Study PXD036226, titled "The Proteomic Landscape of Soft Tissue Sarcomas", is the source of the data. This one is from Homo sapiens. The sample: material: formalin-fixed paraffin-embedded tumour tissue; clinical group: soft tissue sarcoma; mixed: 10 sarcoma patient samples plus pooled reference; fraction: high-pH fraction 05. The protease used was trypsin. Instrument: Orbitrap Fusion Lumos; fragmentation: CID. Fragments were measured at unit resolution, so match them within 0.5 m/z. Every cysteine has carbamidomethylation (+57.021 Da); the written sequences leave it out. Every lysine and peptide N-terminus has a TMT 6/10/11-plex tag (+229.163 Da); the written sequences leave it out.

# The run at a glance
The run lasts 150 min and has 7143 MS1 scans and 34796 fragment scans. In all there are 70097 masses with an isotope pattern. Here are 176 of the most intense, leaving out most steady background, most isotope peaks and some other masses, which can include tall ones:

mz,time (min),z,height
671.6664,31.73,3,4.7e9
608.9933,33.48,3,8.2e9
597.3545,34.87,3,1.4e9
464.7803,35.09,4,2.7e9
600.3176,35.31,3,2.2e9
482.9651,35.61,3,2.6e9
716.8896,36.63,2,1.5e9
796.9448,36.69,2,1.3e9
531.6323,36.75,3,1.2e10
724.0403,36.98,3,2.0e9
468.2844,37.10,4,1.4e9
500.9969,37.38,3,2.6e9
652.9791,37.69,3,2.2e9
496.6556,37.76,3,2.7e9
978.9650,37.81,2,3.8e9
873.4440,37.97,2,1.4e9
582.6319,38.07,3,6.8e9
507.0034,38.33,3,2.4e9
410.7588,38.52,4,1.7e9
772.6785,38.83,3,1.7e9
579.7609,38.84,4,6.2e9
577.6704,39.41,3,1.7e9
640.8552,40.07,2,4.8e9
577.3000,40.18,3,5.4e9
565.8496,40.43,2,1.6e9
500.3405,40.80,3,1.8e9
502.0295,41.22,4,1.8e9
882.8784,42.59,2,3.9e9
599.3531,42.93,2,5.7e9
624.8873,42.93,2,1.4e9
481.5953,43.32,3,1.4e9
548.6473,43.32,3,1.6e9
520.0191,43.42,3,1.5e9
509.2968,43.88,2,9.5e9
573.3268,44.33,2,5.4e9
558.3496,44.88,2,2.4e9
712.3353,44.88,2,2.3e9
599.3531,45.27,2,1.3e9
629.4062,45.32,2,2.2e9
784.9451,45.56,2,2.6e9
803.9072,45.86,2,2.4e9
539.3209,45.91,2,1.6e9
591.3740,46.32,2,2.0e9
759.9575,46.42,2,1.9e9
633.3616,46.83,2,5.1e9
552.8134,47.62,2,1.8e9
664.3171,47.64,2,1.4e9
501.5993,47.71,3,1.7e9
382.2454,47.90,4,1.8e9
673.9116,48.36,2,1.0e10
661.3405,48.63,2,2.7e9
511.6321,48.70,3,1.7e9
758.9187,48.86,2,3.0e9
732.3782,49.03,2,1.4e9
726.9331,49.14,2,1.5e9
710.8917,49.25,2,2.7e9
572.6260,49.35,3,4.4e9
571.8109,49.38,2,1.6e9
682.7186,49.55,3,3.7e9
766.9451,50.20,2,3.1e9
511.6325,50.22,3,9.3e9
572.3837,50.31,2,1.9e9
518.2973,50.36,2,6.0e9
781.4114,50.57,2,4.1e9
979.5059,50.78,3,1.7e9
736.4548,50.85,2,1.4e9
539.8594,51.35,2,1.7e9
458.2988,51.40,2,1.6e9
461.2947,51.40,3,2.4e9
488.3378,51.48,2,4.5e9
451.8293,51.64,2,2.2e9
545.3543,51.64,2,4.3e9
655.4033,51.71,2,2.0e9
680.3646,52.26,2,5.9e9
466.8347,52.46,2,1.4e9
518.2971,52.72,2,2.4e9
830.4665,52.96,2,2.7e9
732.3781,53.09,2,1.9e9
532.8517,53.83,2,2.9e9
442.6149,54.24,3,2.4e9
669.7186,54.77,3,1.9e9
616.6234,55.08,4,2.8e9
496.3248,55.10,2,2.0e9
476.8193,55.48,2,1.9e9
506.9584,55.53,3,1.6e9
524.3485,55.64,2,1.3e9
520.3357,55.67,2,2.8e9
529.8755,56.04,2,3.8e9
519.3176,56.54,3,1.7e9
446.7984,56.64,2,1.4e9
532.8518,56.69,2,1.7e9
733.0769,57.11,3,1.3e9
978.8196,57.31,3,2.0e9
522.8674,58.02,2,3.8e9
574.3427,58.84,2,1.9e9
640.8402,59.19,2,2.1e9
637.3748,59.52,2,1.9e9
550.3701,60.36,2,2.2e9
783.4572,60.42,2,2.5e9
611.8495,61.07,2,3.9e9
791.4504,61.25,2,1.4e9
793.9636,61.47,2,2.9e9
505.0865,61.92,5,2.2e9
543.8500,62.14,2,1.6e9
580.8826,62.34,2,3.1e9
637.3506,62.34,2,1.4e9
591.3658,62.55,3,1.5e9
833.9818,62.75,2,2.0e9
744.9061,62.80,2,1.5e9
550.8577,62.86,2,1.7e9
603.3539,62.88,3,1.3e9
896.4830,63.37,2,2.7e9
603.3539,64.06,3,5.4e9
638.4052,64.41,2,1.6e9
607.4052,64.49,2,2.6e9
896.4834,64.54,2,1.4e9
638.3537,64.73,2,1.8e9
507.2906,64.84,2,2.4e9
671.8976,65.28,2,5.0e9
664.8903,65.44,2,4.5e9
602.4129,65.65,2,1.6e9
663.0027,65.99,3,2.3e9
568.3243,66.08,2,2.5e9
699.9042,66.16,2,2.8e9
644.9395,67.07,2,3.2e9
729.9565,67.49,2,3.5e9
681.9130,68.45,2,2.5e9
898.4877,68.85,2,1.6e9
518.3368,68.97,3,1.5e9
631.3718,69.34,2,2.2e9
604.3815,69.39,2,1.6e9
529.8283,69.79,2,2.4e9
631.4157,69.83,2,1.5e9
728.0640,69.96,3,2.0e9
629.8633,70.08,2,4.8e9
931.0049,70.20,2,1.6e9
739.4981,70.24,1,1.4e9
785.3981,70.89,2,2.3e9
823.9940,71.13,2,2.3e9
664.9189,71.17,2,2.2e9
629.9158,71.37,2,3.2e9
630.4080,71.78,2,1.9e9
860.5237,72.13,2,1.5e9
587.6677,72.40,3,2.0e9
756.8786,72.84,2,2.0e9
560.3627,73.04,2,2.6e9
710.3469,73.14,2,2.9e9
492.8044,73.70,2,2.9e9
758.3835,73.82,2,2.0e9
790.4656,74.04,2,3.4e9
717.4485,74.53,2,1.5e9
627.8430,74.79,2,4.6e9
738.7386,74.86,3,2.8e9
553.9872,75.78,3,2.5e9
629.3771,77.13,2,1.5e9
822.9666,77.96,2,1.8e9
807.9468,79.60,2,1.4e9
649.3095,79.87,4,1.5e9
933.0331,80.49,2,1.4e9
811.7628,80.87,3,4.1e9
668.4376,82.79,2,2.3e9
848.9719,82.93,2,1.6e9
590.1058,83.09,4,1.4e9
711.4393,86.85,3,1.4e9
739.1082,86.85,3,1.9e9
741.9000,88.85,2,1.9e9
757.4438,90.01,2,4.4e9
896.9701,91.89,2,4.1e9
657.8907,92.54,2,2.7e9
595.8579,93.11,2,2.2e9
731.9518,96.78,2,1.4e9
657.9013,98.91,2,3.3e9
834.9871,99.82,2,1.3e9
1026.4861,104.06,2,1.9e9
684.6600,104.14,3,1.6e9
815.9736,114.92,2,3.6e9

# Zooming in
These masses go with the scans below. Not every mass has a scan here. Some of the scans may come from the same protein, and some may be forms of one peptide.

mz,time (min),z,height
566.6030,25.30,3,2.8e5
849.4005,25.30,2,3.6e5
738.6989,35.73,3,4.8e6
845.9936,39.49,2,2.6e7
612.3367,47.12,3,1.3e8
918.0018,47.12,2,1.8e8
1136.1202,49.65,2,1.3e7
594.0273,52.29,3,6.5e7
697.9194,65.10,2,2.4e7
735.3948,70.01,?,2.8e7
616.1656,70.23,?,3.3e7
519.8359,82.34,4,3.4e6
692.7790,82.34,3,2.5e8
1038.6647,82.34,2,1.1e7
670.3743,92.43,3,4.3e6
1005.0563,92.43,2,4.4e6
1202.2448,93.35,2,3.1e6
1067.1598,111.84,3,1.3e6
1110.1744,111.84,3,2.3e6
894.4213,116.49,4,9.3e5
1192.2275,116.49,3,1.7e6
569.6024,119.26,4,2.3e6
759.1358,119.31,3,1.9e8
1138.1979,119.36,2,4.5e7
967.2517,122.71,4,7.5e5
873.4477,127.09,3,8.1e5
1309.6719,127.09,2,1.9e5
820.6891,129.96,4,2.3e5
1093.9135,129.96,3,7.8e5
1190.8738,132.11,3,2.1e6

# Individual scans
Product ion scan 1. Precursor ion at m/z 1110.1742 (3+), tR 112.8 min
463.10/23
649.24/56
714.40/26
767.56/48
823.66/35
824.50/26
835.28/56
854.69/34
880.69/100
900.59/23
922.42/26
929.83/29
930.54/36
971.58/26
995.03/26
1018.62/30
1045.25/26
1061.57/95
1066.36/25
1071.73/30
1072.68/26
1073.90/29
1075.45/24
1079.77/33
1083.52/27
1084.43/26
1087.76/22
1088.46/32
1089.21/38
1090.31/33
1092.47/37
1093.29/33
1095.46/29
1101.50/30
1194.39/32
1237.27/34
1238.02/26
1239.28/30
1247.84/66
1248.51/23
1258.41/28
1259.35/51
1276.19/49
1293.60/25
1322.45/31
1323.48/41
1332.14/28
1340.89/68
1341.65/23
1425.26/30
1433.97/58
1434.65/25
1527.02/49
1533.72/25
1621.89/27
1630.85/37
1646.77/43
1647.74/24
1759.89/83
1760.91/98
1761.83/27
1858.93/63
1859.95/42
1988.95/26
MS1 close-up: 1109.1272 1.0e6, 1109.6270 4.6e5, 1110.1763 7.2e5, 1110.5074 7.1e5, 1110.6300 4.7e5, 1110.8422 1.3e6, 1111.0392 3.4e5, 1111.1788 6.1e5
Marked peaks: 463.10 y4, 649.24 y6, 714.40 b5, 823.66 b14^2+, 835.28 y8, 880.69 b15^2+, 900.59 b7, 929.83 b16^2+, 971.58 b8, 1045.25 b18^2+, 1247.84 b21^2+, 1276.19 b22^2+, 1340.89 b23^2+, 1433.97 b25^2+, 1527.02 b27^2+, 1533.72 b13, 1646.77 b14, 1647.74 b14 isotope, 1759.89 b15, 1760.91 b15 isotope, 1858.93 b16, 1859.95 b16 isotope
Call: AVNSLGEATCTAELIVETM[Oxidation]EEGEGEGEEE (fairly confident, 90%)
From: Myosin light chain kinase, smooth muscle (MYLK, Q15746)

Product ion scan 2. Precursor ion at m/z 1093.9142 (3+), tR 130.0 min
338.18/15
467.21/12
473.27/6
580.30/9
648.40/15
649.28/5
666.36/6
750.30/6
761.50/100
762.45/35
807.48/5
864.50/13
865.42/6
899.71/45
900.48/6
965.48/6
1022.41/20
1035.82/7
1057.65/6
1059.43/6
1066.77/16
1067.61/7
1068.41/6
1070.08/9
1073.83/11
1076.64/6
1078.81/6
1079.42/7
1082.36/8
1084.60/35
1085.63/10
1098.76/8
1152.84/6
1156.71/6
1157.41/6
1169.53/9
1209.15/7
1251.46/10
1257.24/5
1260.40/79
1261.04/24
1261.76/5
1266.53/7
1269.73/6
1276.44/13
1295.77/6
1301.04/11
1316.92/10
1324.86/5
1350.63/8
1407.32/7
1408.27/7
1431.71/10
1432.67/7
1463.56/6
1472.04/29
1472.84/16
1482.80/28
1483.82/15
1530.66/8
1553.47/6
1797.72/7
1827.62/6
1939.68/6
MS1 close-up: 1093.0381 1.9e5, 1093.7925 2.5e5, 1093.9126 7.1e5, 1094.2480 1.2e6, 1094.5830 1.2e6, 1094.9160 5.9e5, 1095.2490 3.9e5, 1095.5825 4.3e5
Marked peaks: 338.18 y2, 467.21 y3, 473.27 a3, 580.30 y4, 648.40 b4, 649.28 b4 isotope, 750.30 y6, 761.50 b5, 762.45 b5 isotope, 807.48 y7, 864.50 y8, 865.42 y8 isotope, 899.71 y17^2+, 965.48 y9, 1022.41 y10, 1084.60 b8, 1085.63 b8 isotope, 1098.76 y21^2+, 1169.53 y11, 1260.40 y24^2+, 1316.92 y25^2+, 1350.63 b25^2+, 1407.32 b26^2+, 1431.71 y13, 1432.67 y13 isotope, 1472.04 b27^2+, 1482.80 b12, 1483.82 b12 isotope, 1530.66 y14, 1553.47 b28^2+
Call: GTLFLPPEPGPFPGIVDM[Oxidation]FGTGGGLLEYR (confident, 99%)
From: Acyl-coenzyme A thioesterase 1 (ACOT1, Q86TX2) (or a close relative)

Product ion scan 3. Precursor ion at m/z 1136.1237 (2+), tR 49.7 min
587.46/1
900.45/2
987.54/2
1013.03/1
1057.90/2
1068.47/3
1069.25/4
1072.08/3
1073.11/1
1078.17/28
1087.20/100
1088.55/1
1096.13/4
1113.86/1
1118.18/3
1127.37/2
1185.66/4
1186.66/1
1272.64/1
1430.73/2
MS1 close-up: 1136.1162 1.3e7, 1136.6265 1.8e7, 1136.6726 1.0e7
Marked peaks: 900.45 y6, 1068.47 b6-H2O, 1087.20 precursor-H3PO4^2+, 1185.66 y9, 1186.66 b8-H3PO4
Call: KSS[Phospho]TGSPTSPLNAEK (tentative, 55%) or KS[Phospho]STGSPTSPLNAEK (tentative, 40%)
Same sequence; the site is what is uncertain.
From: Myosin light chain kinase, smooth muscle (MYLK, Q15746)

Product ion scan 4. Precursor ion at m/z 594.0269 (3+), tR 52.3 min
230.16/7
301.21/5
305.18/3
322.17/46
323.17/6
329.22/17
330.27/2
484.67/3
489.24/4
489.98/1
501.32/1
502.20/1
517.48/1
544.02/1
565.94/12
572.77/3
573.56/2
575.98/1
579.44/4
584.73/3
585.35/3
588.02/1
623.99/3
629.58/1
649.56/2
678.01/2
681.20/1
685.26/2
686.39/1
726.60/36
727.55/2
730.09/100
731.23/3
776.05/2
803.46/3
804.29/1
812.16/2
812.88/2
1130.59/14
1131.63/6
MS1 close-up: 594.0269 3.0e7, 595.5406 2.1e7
Marked peaks: 301.21 a1, 305.18 y2-NH3, 322.17 y2, 329.22 b1, 484.67 y11^3+, 489.24 b5^2+, 623.99 b8^2+, 726.60 y11^2+, 730.09 b10^2+
Call: VPPPKPATPDFR (confident, 99%)
From: Myosin light chain kinase, smooth muscle (MYLK, Q15746)

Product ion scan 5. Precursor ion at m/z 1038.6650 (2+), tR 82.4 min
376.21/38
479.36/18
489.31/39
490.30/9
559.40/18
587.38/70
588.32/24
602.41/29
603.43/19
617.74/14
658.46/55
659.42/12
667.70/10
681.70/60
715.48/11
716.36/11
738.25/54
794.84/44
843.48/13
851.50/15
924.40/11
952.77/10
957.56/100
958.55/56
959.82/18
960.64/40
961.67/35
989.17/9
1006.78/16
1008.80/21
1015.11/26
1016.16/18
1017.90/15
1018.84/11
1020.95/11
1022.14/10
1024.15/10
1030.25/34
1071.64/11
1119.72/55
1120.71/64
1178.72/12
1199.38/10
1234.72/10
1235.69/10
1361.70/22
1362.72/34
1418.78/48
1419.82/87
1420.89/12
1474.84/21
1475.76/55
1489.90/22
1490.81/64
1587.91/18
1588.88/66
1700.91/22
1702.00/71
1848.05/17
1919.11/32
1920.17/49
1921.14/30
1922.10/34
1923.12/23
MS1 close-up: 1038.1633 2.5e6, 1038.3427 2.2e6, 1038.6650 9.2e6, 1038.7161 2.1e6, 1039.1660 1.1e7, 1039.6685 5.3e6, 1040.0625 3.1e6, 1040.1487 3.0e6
Marked peaks: 376.21 y1, 489.31 y2, 490.30 y2 isotope, 559.40 a1, 587.38 b1, 588.32 b1 isotope, 602.41 y3, 658.46 b2, 659.42 b2 isotope, 715.48 y4, 843.48 y5, 957.56 b5, 958.55 b5 isotope, 1006.78 y6, 1119.72 y7, 1234.72 y8, 1361.70 b8, 1418.78 y10, 1474.84 b9, 1489.90 y11, 1587.91 b10, 1700.91 b11
Call: KAPSDLYQIILK (confident, 99%)
From: Calpain-1 catalytic subunit (CAPN1, P07384)

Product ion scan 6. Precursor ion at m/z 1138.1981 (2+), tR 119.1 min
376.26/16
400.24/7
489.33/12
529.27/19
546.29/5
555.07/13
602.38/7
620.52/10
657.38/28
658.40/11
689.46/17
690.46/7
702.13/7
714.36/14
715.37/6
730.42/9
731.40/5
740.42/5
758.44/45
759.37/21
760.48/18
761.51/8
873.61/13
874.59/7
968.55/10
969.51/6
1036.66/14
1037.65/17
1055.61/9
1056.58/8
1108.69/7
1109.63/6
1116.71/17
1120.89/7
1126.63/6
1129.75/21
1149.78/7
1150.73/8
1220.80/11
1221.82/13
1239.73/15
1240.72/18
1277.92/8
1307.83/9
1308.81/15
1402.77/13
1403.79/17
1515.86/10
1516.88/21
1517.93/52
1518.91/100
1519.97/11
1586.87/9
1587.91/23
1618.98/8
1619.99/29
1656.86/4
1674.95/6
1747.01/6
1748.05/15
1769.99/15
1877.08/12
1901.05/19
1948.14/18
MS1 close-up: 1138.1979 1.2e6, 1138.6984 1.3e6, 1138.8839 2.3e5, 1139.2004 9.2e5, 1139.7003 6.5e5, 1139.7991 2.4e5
Marked peaks: 376.26 y1, 400.24 b2, 489.33 y2, 529.27 b3, 602.38 y3, 657.38 b4, 658.40 b4 isotope, 689.46 y4, 690.46 y4 isotope, 702.13 y11-H2O^2+, 730.42 a5, 740.42 b5-H2O, 758.44 b5, 759.37 b5 isotope, 760.48 y5, 761.51 y5 isotope, 873.61 y6, 874.59 y6 isotope, 968.55 b7, 969.51 b7 isotope, 1036.66 y7, 1037.65 b8-H2O, 1055.61 b8, 1108.69 b9-H2O, 1126.63 b9, 1149.78 y8, 1220.80 y9, 1239.73 b10, 1307.83 y10, 1402.77 b11, 1403.79 y11-NH3, 1515.86 b12, 1517.93 y12, 1586.87 b13, 1618.98 y13, 1656.86 b14-NH3, 1747.01 y14, 1769.99 b15-NH3
Call: VAEQTPLSALYLASLIK (confident, 99%)
From: Aldehyde dehydrogenase X, mitochondrial (ALDH1B1, P30837)

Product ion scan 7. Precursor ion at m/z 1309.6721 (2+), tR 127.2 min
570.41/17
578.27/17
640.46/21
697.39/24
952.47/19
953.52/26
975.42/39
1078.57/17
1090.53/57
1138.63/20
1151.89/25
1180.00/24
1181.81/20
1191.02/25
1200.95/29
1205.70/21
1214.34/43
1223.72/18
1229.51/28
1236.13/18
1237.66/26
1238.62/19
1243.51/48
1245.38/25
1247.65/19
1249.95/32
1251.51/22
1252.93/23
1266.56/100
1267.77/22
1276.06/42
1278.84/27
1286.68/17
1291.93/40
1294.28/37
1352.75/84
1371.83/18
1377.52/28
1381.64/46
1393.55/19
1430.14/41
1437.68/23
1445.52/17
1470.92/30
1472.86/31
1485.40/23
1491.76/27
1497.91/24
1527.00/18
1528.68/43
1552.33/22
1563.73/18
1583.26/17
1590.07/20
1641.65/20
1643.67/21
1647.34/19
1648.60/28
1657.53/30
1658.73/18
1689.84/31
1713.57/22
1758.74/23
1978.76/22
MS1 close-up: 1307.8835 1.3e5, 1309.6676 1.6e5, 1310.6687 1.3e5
Marked peaks: 578.27 y3, 640.46 b4, 697.39 b5, 975.42 b7, 1090.53 b8, 1138.63 y17^2+, 1237.66 b9, 1238.62 b9 isotope, 1266.56 y8, 1352.75 b10, 1381.64 y9, 1528.68 y10, 1643.67 y11, 1758.74 y12, 1978.76 y14
Call: LLLAGYDDFN[Deamidated]CNIWDAMK (confident, 98%)
From: Guanine nucleotide-binding protein G(I)/G(S)/G(T) subunit beta-2 (GNB2, P62879)

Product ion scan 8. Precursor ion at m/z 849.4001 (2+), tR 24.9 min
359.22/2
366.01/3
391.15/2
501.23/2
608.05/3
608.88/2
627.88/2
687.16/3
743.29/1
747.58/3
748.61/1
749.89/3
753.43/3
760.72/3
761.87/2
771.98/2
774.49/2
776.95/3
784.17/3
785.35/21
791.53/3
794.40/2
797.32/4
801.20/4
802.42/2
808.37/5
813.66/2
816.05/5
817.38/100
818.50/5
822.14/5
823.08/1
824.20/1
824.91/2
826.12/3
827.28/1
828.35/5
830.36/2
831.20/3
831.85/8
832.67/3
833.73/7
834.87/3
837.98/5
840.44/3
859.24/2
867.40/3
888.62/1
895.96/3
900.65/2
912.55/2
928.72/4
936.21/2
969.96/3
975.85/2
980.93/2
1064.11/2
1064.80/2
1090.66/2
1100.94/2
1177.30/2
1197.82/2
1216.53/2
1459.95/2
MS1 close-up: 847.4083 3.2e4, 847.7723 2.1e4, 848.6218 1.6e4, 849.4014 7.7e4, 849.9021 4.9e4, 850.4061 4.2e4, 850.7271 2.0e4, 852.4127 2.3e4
Marked peaks: 794.40 y7, 840.44 precursor-H2O^2+, 1090.66 b10
Call: EGGAAM[Oxidation]AAGESM[Oxidation]AQR (fairly confident, 90%)
From: Oligoribonuclease, mitochondrial (REXO2, Q9Y3B8)

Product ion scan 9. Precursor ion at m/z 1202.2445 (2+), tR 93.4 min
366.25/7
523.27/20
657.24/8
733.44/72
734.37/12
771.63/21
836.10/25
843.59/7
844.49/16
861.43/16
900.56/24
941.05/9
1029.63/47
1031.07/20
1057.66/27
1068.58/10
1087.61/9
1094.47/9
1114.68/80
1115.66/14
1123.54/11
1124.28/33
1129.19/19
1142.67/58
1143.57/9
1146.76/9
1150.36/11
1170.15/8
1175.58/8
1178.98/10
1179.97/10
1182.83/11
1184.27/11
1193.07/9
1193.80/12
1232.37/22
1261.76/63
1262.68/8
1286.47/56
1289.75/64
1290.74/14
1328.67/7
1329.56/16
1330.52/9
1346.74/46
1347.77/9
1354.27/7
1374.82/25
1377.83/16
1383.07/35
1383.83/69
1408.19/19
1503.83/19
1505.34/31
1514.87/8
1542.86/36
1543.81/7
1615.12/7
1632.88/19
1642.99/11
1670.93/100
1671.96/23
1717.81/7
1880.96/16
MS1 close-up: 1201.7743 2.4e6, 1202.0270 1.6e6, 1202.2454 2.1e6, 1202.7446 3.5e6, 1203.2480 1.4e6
Marked peaks: 523.27 y2, 733.44 y4, 734.37 y4 isotope, 771.63 b3, 836.10 b11^2+, 843.59 y5-H2O, 844.49 y5-NH3, 861.43 y5, 900.56 b4, 941.05 b13^2+, 1029.63 b5, 1031.07 y14^2+, 1057.66 y7, 1114.68 y8, 1115.66 y8 isotope, 1142.67 b6, 1143.57 b6 isotope, 1193.07 precursor-H2O^2+, 1261.76 y9, 1262.68 y9 isotope, 1289.75 b7, 1290.74 b7 isotope, 1328.67 b8-H2O, 1346.74 b8, 1347.77 b8 isotope, 1374.82 y10, 1503.83 y11, 1514.87 a10, 1542.86 b10, 1543.81 b10 isotope, 1632.88 y12, 1642.99 a11, 1670.93 b11, 1671.96 b11 isotope, 1880.96 b13
Call: IAKEEIFGPVQPLFK (confident, 99%)
From: Aldehyde dehydrogenase X, mitochondrial (ALDH1B1, P30837)

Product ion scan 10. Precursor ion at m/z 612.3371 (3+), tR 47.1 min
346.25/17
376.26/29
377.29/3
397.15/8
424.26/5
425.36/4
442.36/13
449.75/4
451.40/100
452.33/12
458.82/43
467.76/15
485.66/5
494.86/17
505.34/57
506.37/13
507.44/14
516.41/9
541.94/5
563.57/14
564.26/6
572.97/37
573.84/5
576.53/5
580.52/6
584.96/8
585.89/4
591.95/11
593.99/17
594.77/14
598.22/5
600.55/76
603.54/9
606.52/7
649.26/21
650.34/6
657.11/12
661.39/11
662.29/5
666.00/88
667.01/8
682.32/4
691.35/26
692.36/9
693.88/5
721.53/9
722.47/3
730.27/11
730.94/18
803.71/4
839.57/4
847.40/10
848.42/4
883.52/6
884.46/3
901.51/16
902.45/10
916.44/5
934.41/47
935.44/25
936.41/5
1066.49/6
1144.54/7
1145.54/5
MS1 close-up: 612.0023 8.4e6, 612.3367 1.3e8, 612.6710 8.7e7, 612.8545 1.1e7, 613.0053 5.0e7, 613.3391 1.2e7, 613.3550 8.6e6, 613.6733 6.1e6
Marked peaks: 346.25 y4^2+, 376.26 y1, 377.29 y1 isotope, 424.26 b7^2+, 451.40 y6^2+, 458.82 b8-H2O^2+, 467.76 b8^2+, 494.86 y7^2+, 505.34 y2, 506.37 y2 isotope, 507.44 b9-H2O^2+, 516.41 b9^2+, 572.97 b10^2+, 593.99 y9^2+, 649.26 b5, 650.34 b5 isotope, 666.00 y11^2+ or b12^2+, 691.35 y4, 692.36 y4 isotope, 721.53 b13-H2O^2+, 730.27 b13^2+, 847.40 b7, 848.42 b7 isotope, 883.52 y6-H2O, 901.51 y6, 902.45 y6 isotope, 916.44 b8-H2O, 934.41 b8, 935.44 b8 isotope, 1144.54 b10, 1145.54 b10 isotope
Call: SSTGSPTSPLN[Deamidated]AEK (confident, 98%)
From: Myosin light chain kinase, smooth muscle (MYLK, Q15746)

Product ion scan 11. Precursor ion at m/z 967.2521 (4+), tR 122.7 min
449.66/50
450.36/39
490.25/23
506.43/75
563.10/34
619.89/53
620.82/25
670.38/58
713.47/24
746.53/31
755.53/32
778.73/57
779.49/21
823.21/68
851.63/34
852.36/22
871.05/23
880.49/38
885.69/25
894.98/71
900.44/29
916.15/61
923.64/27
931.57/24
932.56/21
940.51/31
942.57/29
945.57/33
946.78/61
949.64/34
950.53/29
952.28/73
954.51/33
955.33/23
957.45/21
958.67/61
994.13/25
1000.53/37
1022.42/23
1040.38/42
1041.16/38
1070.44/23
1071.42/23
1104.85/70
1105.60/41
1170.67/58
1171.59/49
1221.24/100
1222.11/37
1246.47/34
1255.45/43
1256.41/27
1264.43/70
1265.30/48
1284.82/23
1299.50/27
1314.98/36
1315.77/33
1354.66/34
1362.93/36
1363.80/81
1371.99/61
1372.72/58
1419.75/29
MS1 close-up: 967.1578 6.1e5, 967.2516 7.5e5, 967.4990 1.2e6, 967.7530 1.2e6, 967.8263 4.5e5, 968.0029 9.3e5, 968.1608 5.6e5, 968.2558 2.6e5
Marked peaks: 506.43 b7^2+, 619.89 b9^2+, 713.47 y7-H2O, 931.57 y17-H2O^2+, 940.51 y17^2+, 958.67 b15^2+, 994.13 b16^2+, 1022.42 y10, 1040.38 y19^2+, 1104.85 y20^2+, 1264.43 y23^2+, 1314.98 y24^2+, 1354.66 b22^2+, 1371.99 y25^2+
Call: EHAMEALLNTSTMEQATEYLLTHPPPIMGGVVR (fairly confident, 90%)
From: E3 ubiquitin-protein ligase HUWE1 (HUWE1, Q7Z6Z7)

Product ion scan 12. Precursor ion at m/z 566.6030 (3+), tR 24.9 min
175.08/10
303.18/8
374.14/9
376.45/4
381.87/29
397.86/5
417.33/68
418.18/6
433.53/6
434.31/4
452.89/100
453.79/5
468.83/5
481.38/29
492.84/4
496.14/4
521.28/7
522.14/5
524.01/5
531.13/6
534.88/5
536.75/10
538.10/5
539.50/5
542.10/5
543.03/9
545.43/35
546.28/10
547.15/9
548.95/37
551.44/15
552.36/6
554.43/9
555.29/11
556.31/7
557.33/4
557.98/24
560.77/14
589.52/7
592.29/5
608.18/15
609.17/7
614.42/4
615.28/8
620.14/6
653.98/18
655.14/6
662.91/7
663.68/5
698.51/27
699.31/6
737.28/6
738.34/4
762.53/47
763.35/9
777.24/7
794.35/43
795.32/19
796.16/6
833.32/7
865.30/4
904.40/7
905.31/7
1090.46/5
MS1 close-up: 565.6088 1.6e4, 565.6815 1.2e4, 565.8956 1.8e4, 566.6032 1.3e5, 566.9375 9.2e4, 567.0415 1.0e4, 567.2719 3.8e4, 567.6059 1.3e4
Marked peaks: 175.08 y1, 303.18 y2, 374.14 y3, 381.87 b6^2+, 397.86 y7^2+, 417.33 b7^2+, 452.89 b8^2+, 468.83 y9^2+, 481.38 b9^2+, 521.28 y4, 536.75 b10-H2O^2+, 545.43 b10^2+, 560.77 precursor-H2O^3+, 608.18 y5, 609.17 y5 isotope, 615.28 b5, 653.98 b12-H2O^2+, 662.91 b12^2+, 698.51 b13^2+, 737.28 y6, 762.53 b14^2+, 794.35 y7, 795.32 y7 isotope, 833.32 b7, 865.30 y8, 904.40 b8, 1090.46 b10
Call: EGGAAM[Oxidation]AAGESM[Oxidation]AQR (confident, 99%)
From: Oligoribonuclease, mitochondrial (REXO2, Q9Y3B8)

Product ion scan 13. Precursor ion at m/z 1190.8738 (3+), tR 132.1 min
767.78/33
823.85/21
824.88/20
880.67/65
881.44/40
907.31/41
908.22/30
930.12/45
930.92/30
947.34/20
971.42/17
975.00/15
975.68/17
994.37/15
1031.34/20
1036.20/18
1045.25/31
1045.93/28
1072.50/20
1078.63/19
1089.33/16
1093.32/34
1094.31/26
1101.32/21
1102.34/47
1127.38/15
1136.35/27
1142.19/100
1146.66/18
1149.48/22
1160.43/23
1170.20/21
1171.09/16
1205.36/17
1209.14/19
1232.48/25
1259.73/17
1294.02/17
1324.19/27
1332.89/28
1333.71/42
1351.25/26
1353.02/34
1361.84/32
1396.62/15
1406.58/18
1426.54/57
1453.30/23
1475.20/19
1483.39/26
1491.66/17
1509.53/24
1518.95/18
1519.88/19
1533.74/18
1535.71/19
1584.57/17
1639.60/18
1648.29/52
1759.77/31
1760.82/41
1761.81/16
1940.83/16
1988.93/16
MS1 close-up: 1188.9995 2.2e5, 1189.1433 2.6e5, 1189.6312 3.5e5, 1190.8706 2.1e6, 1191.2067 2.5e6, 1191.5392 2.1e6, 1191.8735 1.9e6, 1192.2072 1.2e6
Against scan 1, the neutral mass is about 242.10 Da heavier. Shared peaks include that scan's b8, b13, b15, b15^2+, b16^2+ and b18^2+.
Marked peaks: 880.67 b15^2+, 907.31 y8, 908.22 y8 isotope, 930.12 b16^2+, 971.42 b8, 994.37 b17^2+, 1036.20 y9 or b18-H2O^2+, 1045.25 b18^2+, 1072.50 b9, 1093.32 y10, 1094.31 y10 isotope, 1232.48 b10, 1332.89 b23^2+, 1333.71 b11, 1351.25 y12, 1518.95 b27^2+, 1533.74 b13, 1759.77 b15, 1760.82 b15 isotope
Call: AVNSLGEATCTAELIVETMEEGEGEGEEEEE (fairly confident, 90%)
From: Myosin light chain kinase, smooth muscle (MYLK, Q15746)

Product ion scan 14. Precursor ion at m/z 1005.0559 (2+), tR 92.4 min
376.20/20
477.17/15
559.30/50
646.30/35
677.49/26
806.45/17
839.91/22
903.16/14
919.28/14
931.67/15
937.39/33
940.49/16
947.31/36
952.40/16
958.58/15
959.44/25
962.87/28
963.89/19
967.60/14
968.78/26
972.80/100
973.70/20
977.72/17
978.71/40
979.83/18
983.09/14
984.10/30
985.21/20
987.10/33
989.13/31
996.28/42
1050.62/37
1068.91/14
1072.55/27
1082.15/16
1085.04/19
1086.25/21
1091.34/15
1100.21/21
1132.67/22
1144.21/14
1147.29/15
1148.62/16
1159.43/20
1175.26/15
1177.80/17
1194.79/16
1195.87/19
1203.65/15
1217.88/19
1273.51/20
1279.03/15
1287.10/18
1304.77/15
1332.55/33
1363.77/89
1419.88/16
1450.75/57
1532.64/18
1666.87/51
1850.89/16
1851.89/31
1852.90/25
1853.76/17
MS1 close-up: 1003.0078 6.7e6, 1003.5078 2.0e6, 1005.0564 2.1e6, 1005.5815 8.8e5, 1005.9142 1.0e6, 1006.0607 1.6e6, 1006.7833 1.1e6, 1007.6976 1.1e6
Marked peaks: 376.20 y1, 477.17 y2, 559.30 b3, 646.30 b4, 677.49 y4, 806.45 y5, 937.39 y6, 959.44 b7, 996.28 precursor-H2O^2+, 1050.62 y7, 1072.55 b8, 1203.65 b9, 1332.55 b10, 1363.77 y10, 1450.75 y11, 1532.64 b12, 1666.87 y13
Call: ISESPSEIMESLTK (confident, 99%)
From: E3 ubiquitin-protein ligase HUWE1 (HUWE1, Q7Z6Z7)

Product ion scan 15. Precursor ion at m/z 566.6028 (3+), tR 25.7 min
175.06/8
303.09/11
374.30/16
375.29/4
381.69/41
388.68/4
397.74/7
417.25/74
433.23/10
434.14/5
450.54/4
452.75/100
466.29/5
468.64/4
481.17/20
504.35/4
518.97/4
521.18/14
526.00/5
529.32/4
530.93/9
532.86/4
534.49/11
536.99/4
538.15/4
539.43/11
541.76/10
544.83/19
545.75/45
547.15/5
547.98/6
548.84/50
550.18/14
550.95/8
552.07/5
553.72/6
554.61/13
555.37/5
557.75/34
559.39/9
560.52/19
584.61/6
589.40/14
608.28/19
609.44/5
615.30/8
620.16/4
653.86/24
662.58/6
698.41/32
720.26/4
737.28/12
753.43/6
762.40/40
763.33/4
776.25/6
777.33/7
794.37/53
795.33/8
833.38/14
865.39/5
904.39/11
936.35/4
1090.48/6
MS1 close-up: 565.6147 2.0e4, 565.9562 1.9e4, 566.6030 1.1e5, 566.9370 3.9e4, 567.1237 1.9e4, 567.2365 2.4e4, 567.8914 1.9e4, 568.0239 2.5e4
Same precursor as scan 12. Recurring here: that scan's y3, y4, y5, y6, y7, y7^2+, y8 and y9^2+.
Marked peaks: 175.06 y1, 303.09 y2, 374.30 y3, 375.29 y3 isotope, 381.69 b6^2+, 388.68 y7-H2O^2+, 397.74 y7^2+, 417.25 b7^2+, 433.23 y8^2+, 452.75 b8^2+, 468.64 y9^2+, 481.17 b9^2+, 521.18 y4, 545.75 b10^2+, 589.40 b11^2+, 608.28 y5, 609.44 y5 isotope, 615.30 b5, 653.86 b12-H2O^2+, 698.41 b13^2+, 720.26 y6-NH3, 737.28 y6, 753.43 b14-H2O^2+, 762.40 b14^2+ or b6, 777.33 y7-NH3, 794.37 y7, 795.33 y7 isotope, 833.38 b7, 865.39 y8, 904.39 b8, 936.35 y9, 1090.48 b10
Call: EGGAAM[Oxidation]AAGESM[Oxidation]AQR (confident, 99%)
From: Oligoribonuclease, mitochondrial (REXO2, Q9Y3B8)

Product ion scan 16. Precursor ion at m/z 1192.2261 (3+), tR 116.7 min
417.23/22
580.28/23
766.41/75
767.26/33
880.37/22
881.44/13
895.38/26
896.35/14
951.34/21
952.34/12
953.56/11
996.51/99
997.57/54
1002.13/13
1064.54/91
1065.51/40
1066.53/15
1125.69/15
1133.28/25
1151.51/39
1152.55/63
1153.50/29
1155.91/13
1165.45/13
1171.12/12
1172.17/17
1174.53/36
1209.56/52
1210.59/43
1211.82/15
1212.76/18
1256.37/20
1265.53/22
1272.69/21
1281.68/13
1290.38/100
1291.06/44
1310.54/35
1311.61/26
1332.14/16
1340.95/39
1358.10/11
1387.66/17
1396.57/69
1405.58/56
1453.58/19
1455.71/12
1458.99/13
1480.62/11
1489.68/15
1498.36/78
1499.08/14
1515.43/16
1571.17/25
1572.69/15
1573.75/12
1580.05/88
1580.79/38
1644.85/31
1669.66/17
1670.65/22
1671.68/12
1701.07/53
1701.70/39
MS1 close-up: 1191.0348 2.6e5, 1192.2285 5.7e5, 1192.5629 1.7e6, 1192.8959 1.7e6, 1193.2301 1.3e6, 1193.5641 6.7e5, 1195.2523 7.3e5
Marked peaks: 417.23 y3, 580.28 y4, 766.41 y5, 767.26 y5 isotope, 880.37 b6, 881.44 b6 isotope, 895.38 y6, 896.35 y6 isotope, 951.34 b7, 952.34 b7 isotope, 996.51 y7, 997.57 y7 isotope, 1002.13 b18^2+, 1064.54 b8, 1065.51 b8 isotope, 1133.28 b20^2+, 1151.51 b9, 1152.55 y9, 1153.50 y9 isotope, 1155.91 y20^2+, 1174.53 b21-H2O^2+, 1209.56 y10, 1210.59 y10 isotope, 1212.76 y22^2+, 1256.37 y23^2+, 1265.53 b11, 1290.38 b24^2+, 1310.54 y11, 1311.61 y11 isotope, 1340.95 b25^2+, 1405.58 b26^2+, 1453.58 b13, 1498.36 b27^2+, 1572.69 y13, 1573.75 y13 isotope, 1580.05 b28^2+, 1669.66 b15, 1701.07 b30^2+, 1701.70 y14
Call: VN[Deamidated]GSYEALSGGSTSEGFEDFTGGVTEWYELR (fairly confident, 90%)
From: Calpain-1 catalytic subunit (CAPN1, P07384)

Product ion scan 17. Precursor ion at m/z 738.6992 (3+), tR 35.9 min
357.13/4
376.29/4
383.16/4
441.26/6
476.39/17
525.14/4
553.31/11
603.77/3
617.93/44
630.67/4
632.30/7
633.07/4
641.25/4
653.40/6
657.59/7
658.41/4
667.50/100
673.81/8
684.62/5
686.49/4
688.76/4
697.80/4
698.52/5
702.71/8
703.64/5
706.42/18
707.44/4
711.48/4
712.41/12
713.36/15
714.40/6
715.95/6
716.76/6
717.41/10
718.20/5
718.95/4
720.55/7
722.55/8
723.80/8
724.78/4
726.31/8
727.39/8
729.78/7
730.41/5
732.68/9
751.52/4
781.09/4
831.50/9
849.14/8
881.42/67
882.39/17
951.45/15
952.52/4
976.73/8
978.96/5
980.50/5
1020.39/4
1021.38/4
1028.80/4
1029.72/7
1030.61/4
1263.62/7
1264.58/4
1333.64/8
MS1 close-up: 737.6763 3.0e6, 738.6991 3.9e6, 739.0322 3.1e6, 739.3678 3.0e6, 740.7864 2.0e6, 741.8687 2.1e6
Marked peaks: 441.26 y8^2+, 476.39 b7^2+, 553.31 b3 or b9^2+, 617.93 b10^2+, 667.50 b11^2+, 713.36 y6, 714.40 y6 isotope, 715.95 b12^2+, 732.68 precursor-H2O^3+, 831.50 y16^2+, 881.42 y8, 882.39 y8 isotope, 951.45 b7, 952.52 b7 isotope, 980.50 y9, 1263.62 y12, 1264.58 y12 isotope, 1333.64 b11
Call: GEHPEGDPGEVPAPSPQER (confident, 99%)
From: Transforming acidic coiled-coil-containing protein 2 (TACC2, O95359)

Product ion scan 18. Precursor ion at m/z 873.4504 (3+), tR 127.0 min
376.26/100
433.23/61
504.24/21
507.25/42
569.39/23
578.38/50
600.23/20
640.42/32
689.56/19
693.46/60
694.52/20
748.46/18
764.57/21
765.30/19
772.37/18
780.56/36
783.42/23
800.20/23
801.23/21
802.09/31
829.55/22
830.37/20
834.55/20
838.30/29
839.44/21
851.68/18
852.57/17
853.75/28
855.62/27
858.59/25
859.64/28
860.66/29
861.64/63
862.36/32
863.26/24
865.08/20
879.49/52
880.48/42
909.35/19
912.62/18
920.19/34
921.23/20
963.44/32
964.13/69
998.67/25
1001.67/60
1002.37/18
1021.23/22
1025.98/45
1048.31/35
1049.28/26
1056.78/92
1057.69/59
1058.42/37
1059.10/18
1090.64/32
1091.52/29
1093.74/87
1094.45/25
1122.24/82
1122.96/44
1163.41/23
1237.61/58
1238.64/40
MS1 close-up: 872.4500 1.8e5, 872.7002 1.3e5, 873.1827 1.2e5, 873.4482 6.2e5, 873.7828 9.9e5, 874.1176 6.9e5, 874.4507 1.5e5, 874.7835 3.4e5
Marked peaks: 376.26 y1, 507.25 y2, 569.39 b3, 578.38 y3, 640.42 b4, 693.46 y4, 694.52 y4 isotope, 765.30 y10^2+, 860.66 b6, 861.64 b13-H2O^2+, 879.49 y5, 963.44 b14^2+, 1021.23 b15^2+, 1056.78 b16^2+, 1090.64 b8, 1122.24 b17^2+, 1237.61 b9, 1238.64 b9 isotope
Call: LLLAGYDDFNCN[Deamidated]IWDAMK (tentative, 45%) or LLLAGYDDFN[Deamidated]CNIWDAMK (tentative, 45%)
Same sequence; the site is what is uncertain.
From: Guanine nucleotide-binding protein G(I)/G(S)/G(T) subunit beta-2 (GNB2, P62879)

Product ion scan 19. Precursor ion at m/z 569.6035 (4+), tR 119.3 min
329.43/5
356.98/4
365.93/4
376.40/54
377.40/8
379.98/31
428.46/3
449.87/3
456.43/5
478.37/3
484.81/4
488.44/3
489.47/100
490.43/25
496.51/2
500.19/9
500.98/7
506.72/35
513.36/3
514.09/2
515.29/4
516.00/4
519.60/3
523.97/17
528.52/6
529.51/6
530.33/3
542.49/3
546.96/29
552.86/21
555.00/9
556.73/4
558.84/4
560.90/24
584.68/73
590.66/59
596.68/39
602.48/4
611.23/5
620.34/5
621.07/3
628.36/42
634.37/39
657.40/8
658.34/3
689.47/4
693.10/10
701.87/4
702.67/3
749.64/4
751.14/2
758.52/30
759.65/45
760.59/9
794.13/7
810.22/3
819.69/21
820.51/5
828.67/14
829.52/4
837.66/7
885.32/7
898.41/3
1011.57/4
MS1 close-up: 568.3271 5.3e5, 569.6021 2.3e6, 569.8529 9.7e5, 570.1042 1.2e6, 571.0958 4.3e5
Same neutral mass as scan 6, at another charge and at about the same time. Recurring here: that scan's b3, b4, b5, y1, y2, y3, y4 and y5.
Marked peaks: 376.40 y1, 377.40 y1 isotope, 379.98 b5^2+, 489.47 y2, 490.43 y2 isotope, 529.51 b3, 530.33 b3 isotope, 555.00 b9-H2O^2+, 602.48 y3, 657.40 b4, 658.34 b4 isotope, 689.47 y4, 693.10 b11-H2O^2+, 758.52 b5, 759.65 y12^2+, 760.59 y5, 794.13 b13^2+, 810.22 y13^2+, 828.67 b14-H2O^2+
Call: VAEQTPLSALYLASLIK (confident, 99%)
From: Aldehyde dehydrogenase X, mitochondrial (ALDH1B1, P30837)

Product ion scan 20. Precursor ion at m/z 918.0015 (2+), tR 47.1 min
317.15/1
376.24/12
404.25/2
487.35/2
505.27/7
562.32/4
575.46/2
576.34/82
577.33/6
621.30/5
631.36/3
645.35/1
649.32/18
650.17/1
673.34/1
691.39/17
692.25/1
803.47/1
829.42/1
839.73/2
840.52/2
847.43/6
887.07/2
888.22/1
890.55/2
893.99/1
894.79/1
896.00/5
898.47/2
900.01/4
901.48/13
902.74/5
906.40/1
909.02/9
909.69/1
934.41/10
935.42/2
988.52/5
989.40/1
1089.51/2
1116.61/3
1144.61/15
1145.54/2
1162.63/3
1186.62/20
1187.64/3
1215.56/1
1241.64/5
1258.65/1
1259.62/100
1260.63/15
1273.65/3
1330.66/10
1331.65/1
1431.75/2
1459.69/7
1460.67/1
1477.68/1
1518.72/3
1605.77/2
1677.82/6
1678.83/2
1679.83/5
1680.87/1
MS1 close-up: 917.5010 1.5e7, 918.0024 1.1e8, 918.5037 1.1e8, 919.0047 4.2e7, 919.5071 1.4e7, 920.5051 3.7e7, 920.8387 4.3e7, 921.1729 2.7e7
Same neutral mass as scan 10, in a different charge state and at about the same time. Recurring here: scan 10's b5, b7, b8, b10, y4 and y6.
Marked peaks: 317.15 b1, 376.24 y1 or a2, 404.25 b2, 562.32 b4, 576.34 y3, 577.33 y3 isotope, 621.30 a5, 631.36 b5-H2O, 649.32 b5, 650.17 b5 isotope, 691.39 y4, 692.25 y4 isotope, 829.42 b7-H2O, 847.43 b7, 901.48 y6, 909.02 precursor-H2O^2+, 934.41 b8, 935.42 b8 isotope, 988.52 y7, 989.40 y7 isotope, 1089.51 y8, 1116.61 a10, 1144.61 b10, 1145.54 b10 isotope, 1186.62 y9, 1187.64 y9 isotope, 1241.64 b11-H2O, 1259.62 b11, 1260.63 b11 isotope, 1273.65 y10, 1330.66 y11 or b12, 1431.75 y12, 1459.69 b13, 1460.67 b13 isotope, 1518.72 y13
Call: SSTGSPTSPLN[Deamidated]AEK (fairly confident, 95%)
From: Myosin light chain kinase, smooth muscle (MYLK, Q15746)

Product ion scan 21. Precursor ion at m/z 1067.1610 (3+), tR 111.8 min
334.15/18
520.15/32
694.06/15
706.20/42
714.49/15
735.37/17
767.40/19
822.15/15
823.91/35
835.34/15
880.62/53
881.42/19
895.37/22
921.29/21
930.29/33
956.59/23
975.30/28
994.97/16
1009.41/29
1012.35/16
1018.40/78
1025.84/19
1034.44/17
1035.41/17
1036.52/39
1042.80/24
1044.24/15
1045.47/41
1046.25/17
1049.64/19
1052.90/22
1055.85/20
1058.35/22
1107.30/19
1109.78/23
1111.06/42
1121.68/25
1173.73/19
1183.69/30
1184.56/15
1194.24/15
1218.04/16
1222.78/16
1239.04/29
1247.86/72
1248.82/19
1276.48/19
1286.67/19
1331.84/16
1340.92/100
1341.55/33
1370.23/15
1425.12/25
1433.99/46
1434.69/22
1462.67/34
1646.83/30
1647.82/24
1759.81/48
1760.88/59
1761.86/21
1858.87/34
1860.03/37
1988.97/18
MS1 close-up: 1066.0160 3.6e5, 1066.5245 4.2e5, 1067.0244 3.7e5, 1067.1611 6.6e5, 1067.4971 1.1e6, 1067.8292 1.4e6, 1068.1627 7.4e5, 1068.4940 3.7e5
Against scan 1, the neutral mass is about 129.04 Da lighter. The two peak together, so the shorter may have broken off the longer in the ion source. Recurring here: scan 1's b15^2+, b16, b16^2+, b18^2+, b21^2+, b22^2+, b23^2+ and b25^2+. Shifted by that mass, divided by the ion's charge: scan 1's b27^2+ to 1462.67 (b26^2+ here), y4 to 334.15 (y3 here), y6 to 520.15 (y5 here), y8 to 706.20 (y7 here).
Marked peaks: 334.15 y3, 520.15 y5, 706.20 y7, 714.49 b5, 823.91 b14^2+, 835.34 y8, 880.62 b15^2+, 930.29 b16^2+, 994.97 b17^2+, 1045.47 b18^2+, 1109.78 b19-H2O^2+, 1111.06 y10, 1194.24 y11-H2O, 1247.86 b21^2+, 1276.48 b22^2+, 1331.84 b23-H2O^2+, 1340.92 b23^2+, 1341.55 y12, 1433.99 b25^2+, 1462.67 b26^2+, 1646.83 b14, 1647.82 b14 isotope, 1759.81 b15, 1760.88 b15 isotope, 1858.87 b16, 1860.03 b16 isotope
Call: AVNSLGEATCTAELIVETM[Oxidation]EEGEGEGEE (fairly confident, 90%)
From: Myosin light chain kinase, smooth muscle (MYLK, Q15746)

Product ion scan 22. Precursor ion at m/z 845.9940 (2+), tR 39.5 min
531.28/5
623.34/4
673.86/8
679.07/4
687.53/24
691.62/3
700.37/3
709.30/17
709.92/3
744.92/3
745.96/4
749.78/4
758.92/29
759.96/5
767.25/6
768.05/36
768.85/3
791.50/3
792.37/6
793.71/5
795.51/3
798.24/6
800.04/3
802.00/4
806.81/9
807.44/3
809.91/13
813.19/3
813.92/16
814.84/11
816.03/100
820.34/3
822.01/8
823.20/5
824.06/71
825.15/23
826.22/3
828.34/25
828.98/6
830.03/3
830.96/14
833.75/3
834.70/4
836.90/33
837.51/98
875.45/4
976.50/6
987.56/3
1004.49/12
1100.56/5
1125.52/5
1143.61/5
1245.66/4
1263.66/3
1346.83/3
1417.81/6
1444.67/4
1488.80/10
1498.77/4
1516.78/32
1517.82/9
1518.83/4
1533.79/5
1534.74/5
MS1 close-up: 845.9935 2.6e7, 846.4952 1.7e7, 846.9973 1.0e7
Marked peaks: 531.28 b3, 687.53 y6, 709.30 b11^2+, 758.92 b12^2+, 816.03 y7, 836.90 precursor-H2O^2+, 875.45 b6, 976.50 a7, 987.56 b7-NH3, 1004.49 b7, 1100.56 b8-NH3, 1143.61 y10-NH3, 1245.66 b9, 1346.83 b10, 1417.81 b11, 1488.80 a12, 1498.77 b12-H2O, 1516.78 b12, 1517.82 b12 isotope
Call: STITSREIQTAVR (confident, 99%)
From: Histone H2B type 1-J (H2BC11, P06899) (or a close relative)

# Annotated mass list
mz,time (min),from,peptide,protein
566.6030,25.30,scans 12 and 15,EGGAAM[Oxidation]AAGESM[Oxidation]AQR,REXO2
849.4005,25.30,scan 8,EGGAAM[Oxidation]AAGESM[Oxidation]AQR,REXO2
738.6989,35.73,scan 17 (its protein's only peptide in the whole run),GEHPEGDPGEVPAPSPQER,TACC2 (rests on one peptide)
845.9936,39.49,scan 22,STITSREIQTAVR,H2BC11 (or a close relative)
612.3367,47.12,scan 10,SSTGSPTSPLN[Deamidated]AEK,MYLK
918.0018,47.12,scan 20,SSTGSPTSPLN[Deamidated]AEK,MYLK
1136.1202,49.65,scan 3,KSS[Phospho]TGSPTSPLNAEK (site uncertain),MYLK
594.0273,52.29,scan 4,VPPPKPATPDFR,MYLK
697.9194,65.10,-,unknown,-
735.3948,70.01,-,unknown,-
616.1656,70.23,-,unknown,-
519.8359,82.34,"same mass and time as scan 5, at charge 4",KAPSDLYQIILK,CAPN1
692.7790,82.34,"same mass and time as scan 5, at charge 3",KAPSDLYQIILK,CAPN1
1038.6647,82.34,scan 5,KAPSDLYQIILK,CAPN1
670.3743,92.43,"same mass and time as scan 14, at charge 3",ISESPSEIMESLTK,HUWE1
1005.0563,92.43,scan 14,ISESPSEIMESLTK,HUWE1
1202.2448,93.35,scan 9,IAKEEIFGPVQPLFK,ALDH1B1
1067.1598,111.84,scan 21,AVNSLGEATCTAELIVETM[Oxidation]EEGEGEGEE,MYLK
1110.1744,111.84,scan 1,AVNSLGEATCTAELIVETM[Oxidation]EEGEGEGEEE,MYLK
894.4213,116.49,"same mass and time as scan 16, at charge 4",VN[Deamidated]GSYEALSGGSTSEGFEDFTGGVTEWYELR,CAPN1
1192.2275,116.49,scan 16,VN[Deamidated]GSYEALSGGSTSEGFEDFTGGVTEWYELR,CAPN1
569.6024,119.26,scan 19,VAEQTPLSALYLASLIK,ALDH1B1
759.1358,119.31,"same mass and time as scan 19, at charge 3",VAEQTPLSALYLASLIK,ALDH1B1
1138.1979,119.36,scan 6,VAEQTPLSALYLASLIK,ALDH1B1
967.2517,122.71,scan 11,EHAMEALLNTSTMEQATEYLLTHPPPIMGGVVR,HUWE1
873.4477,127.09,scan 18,LLLAGYDDFNCN[Deamidated]IWDAMK (site uncertain),GNB2
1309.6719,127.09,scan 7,LLLAGYDDFN[Deamidated]CNIWDAMK,GNB2
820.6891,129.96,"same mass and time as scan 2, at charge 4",GTLFLPPEPGPFPGIVDM[Oxidation]FGTGGGLLEYR,ACOT1 (or a close relative)
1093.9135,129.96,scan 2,GTLFLPPEPGPFPGIVDM[Oxidation]FGTGGGLLEYR,ACOT1 (or a close relative)
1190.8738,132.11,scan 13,AVNSLGEATCTAELIVETMEEGEGEGEEEEE,MYLK

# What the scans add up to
- Scans 1, 3, 4, 10, 13, 20 and 21: 6 peptides of Myosin light chain kinase, smooth muscle (MYLK, Q15746). These scans cover residues 971-982, 1771-1785 and 1884-1914 of its 1914 residues.
- Scans 5 and 16: 2 peptides of Calpain-1 catalytic subunit (CAPN1, P07384). These scans cover residues 198-240 of its 714 residues.
- Scans 6, 9 and 19: 2 peptides of Aldehyde dehydrogenase X, mitochondrial (ALDH1B1, P30837). These scans cover residues 210-226 and 412-426 of its 517 residues.
- Scans 11 and 14: 2 peptides of E3 ubiquitin-protein ligase HUWE1 (HUWE1, Q7Z6Z7). These scans cover residues 232-245 and 1333-1365 of its 4374 residues.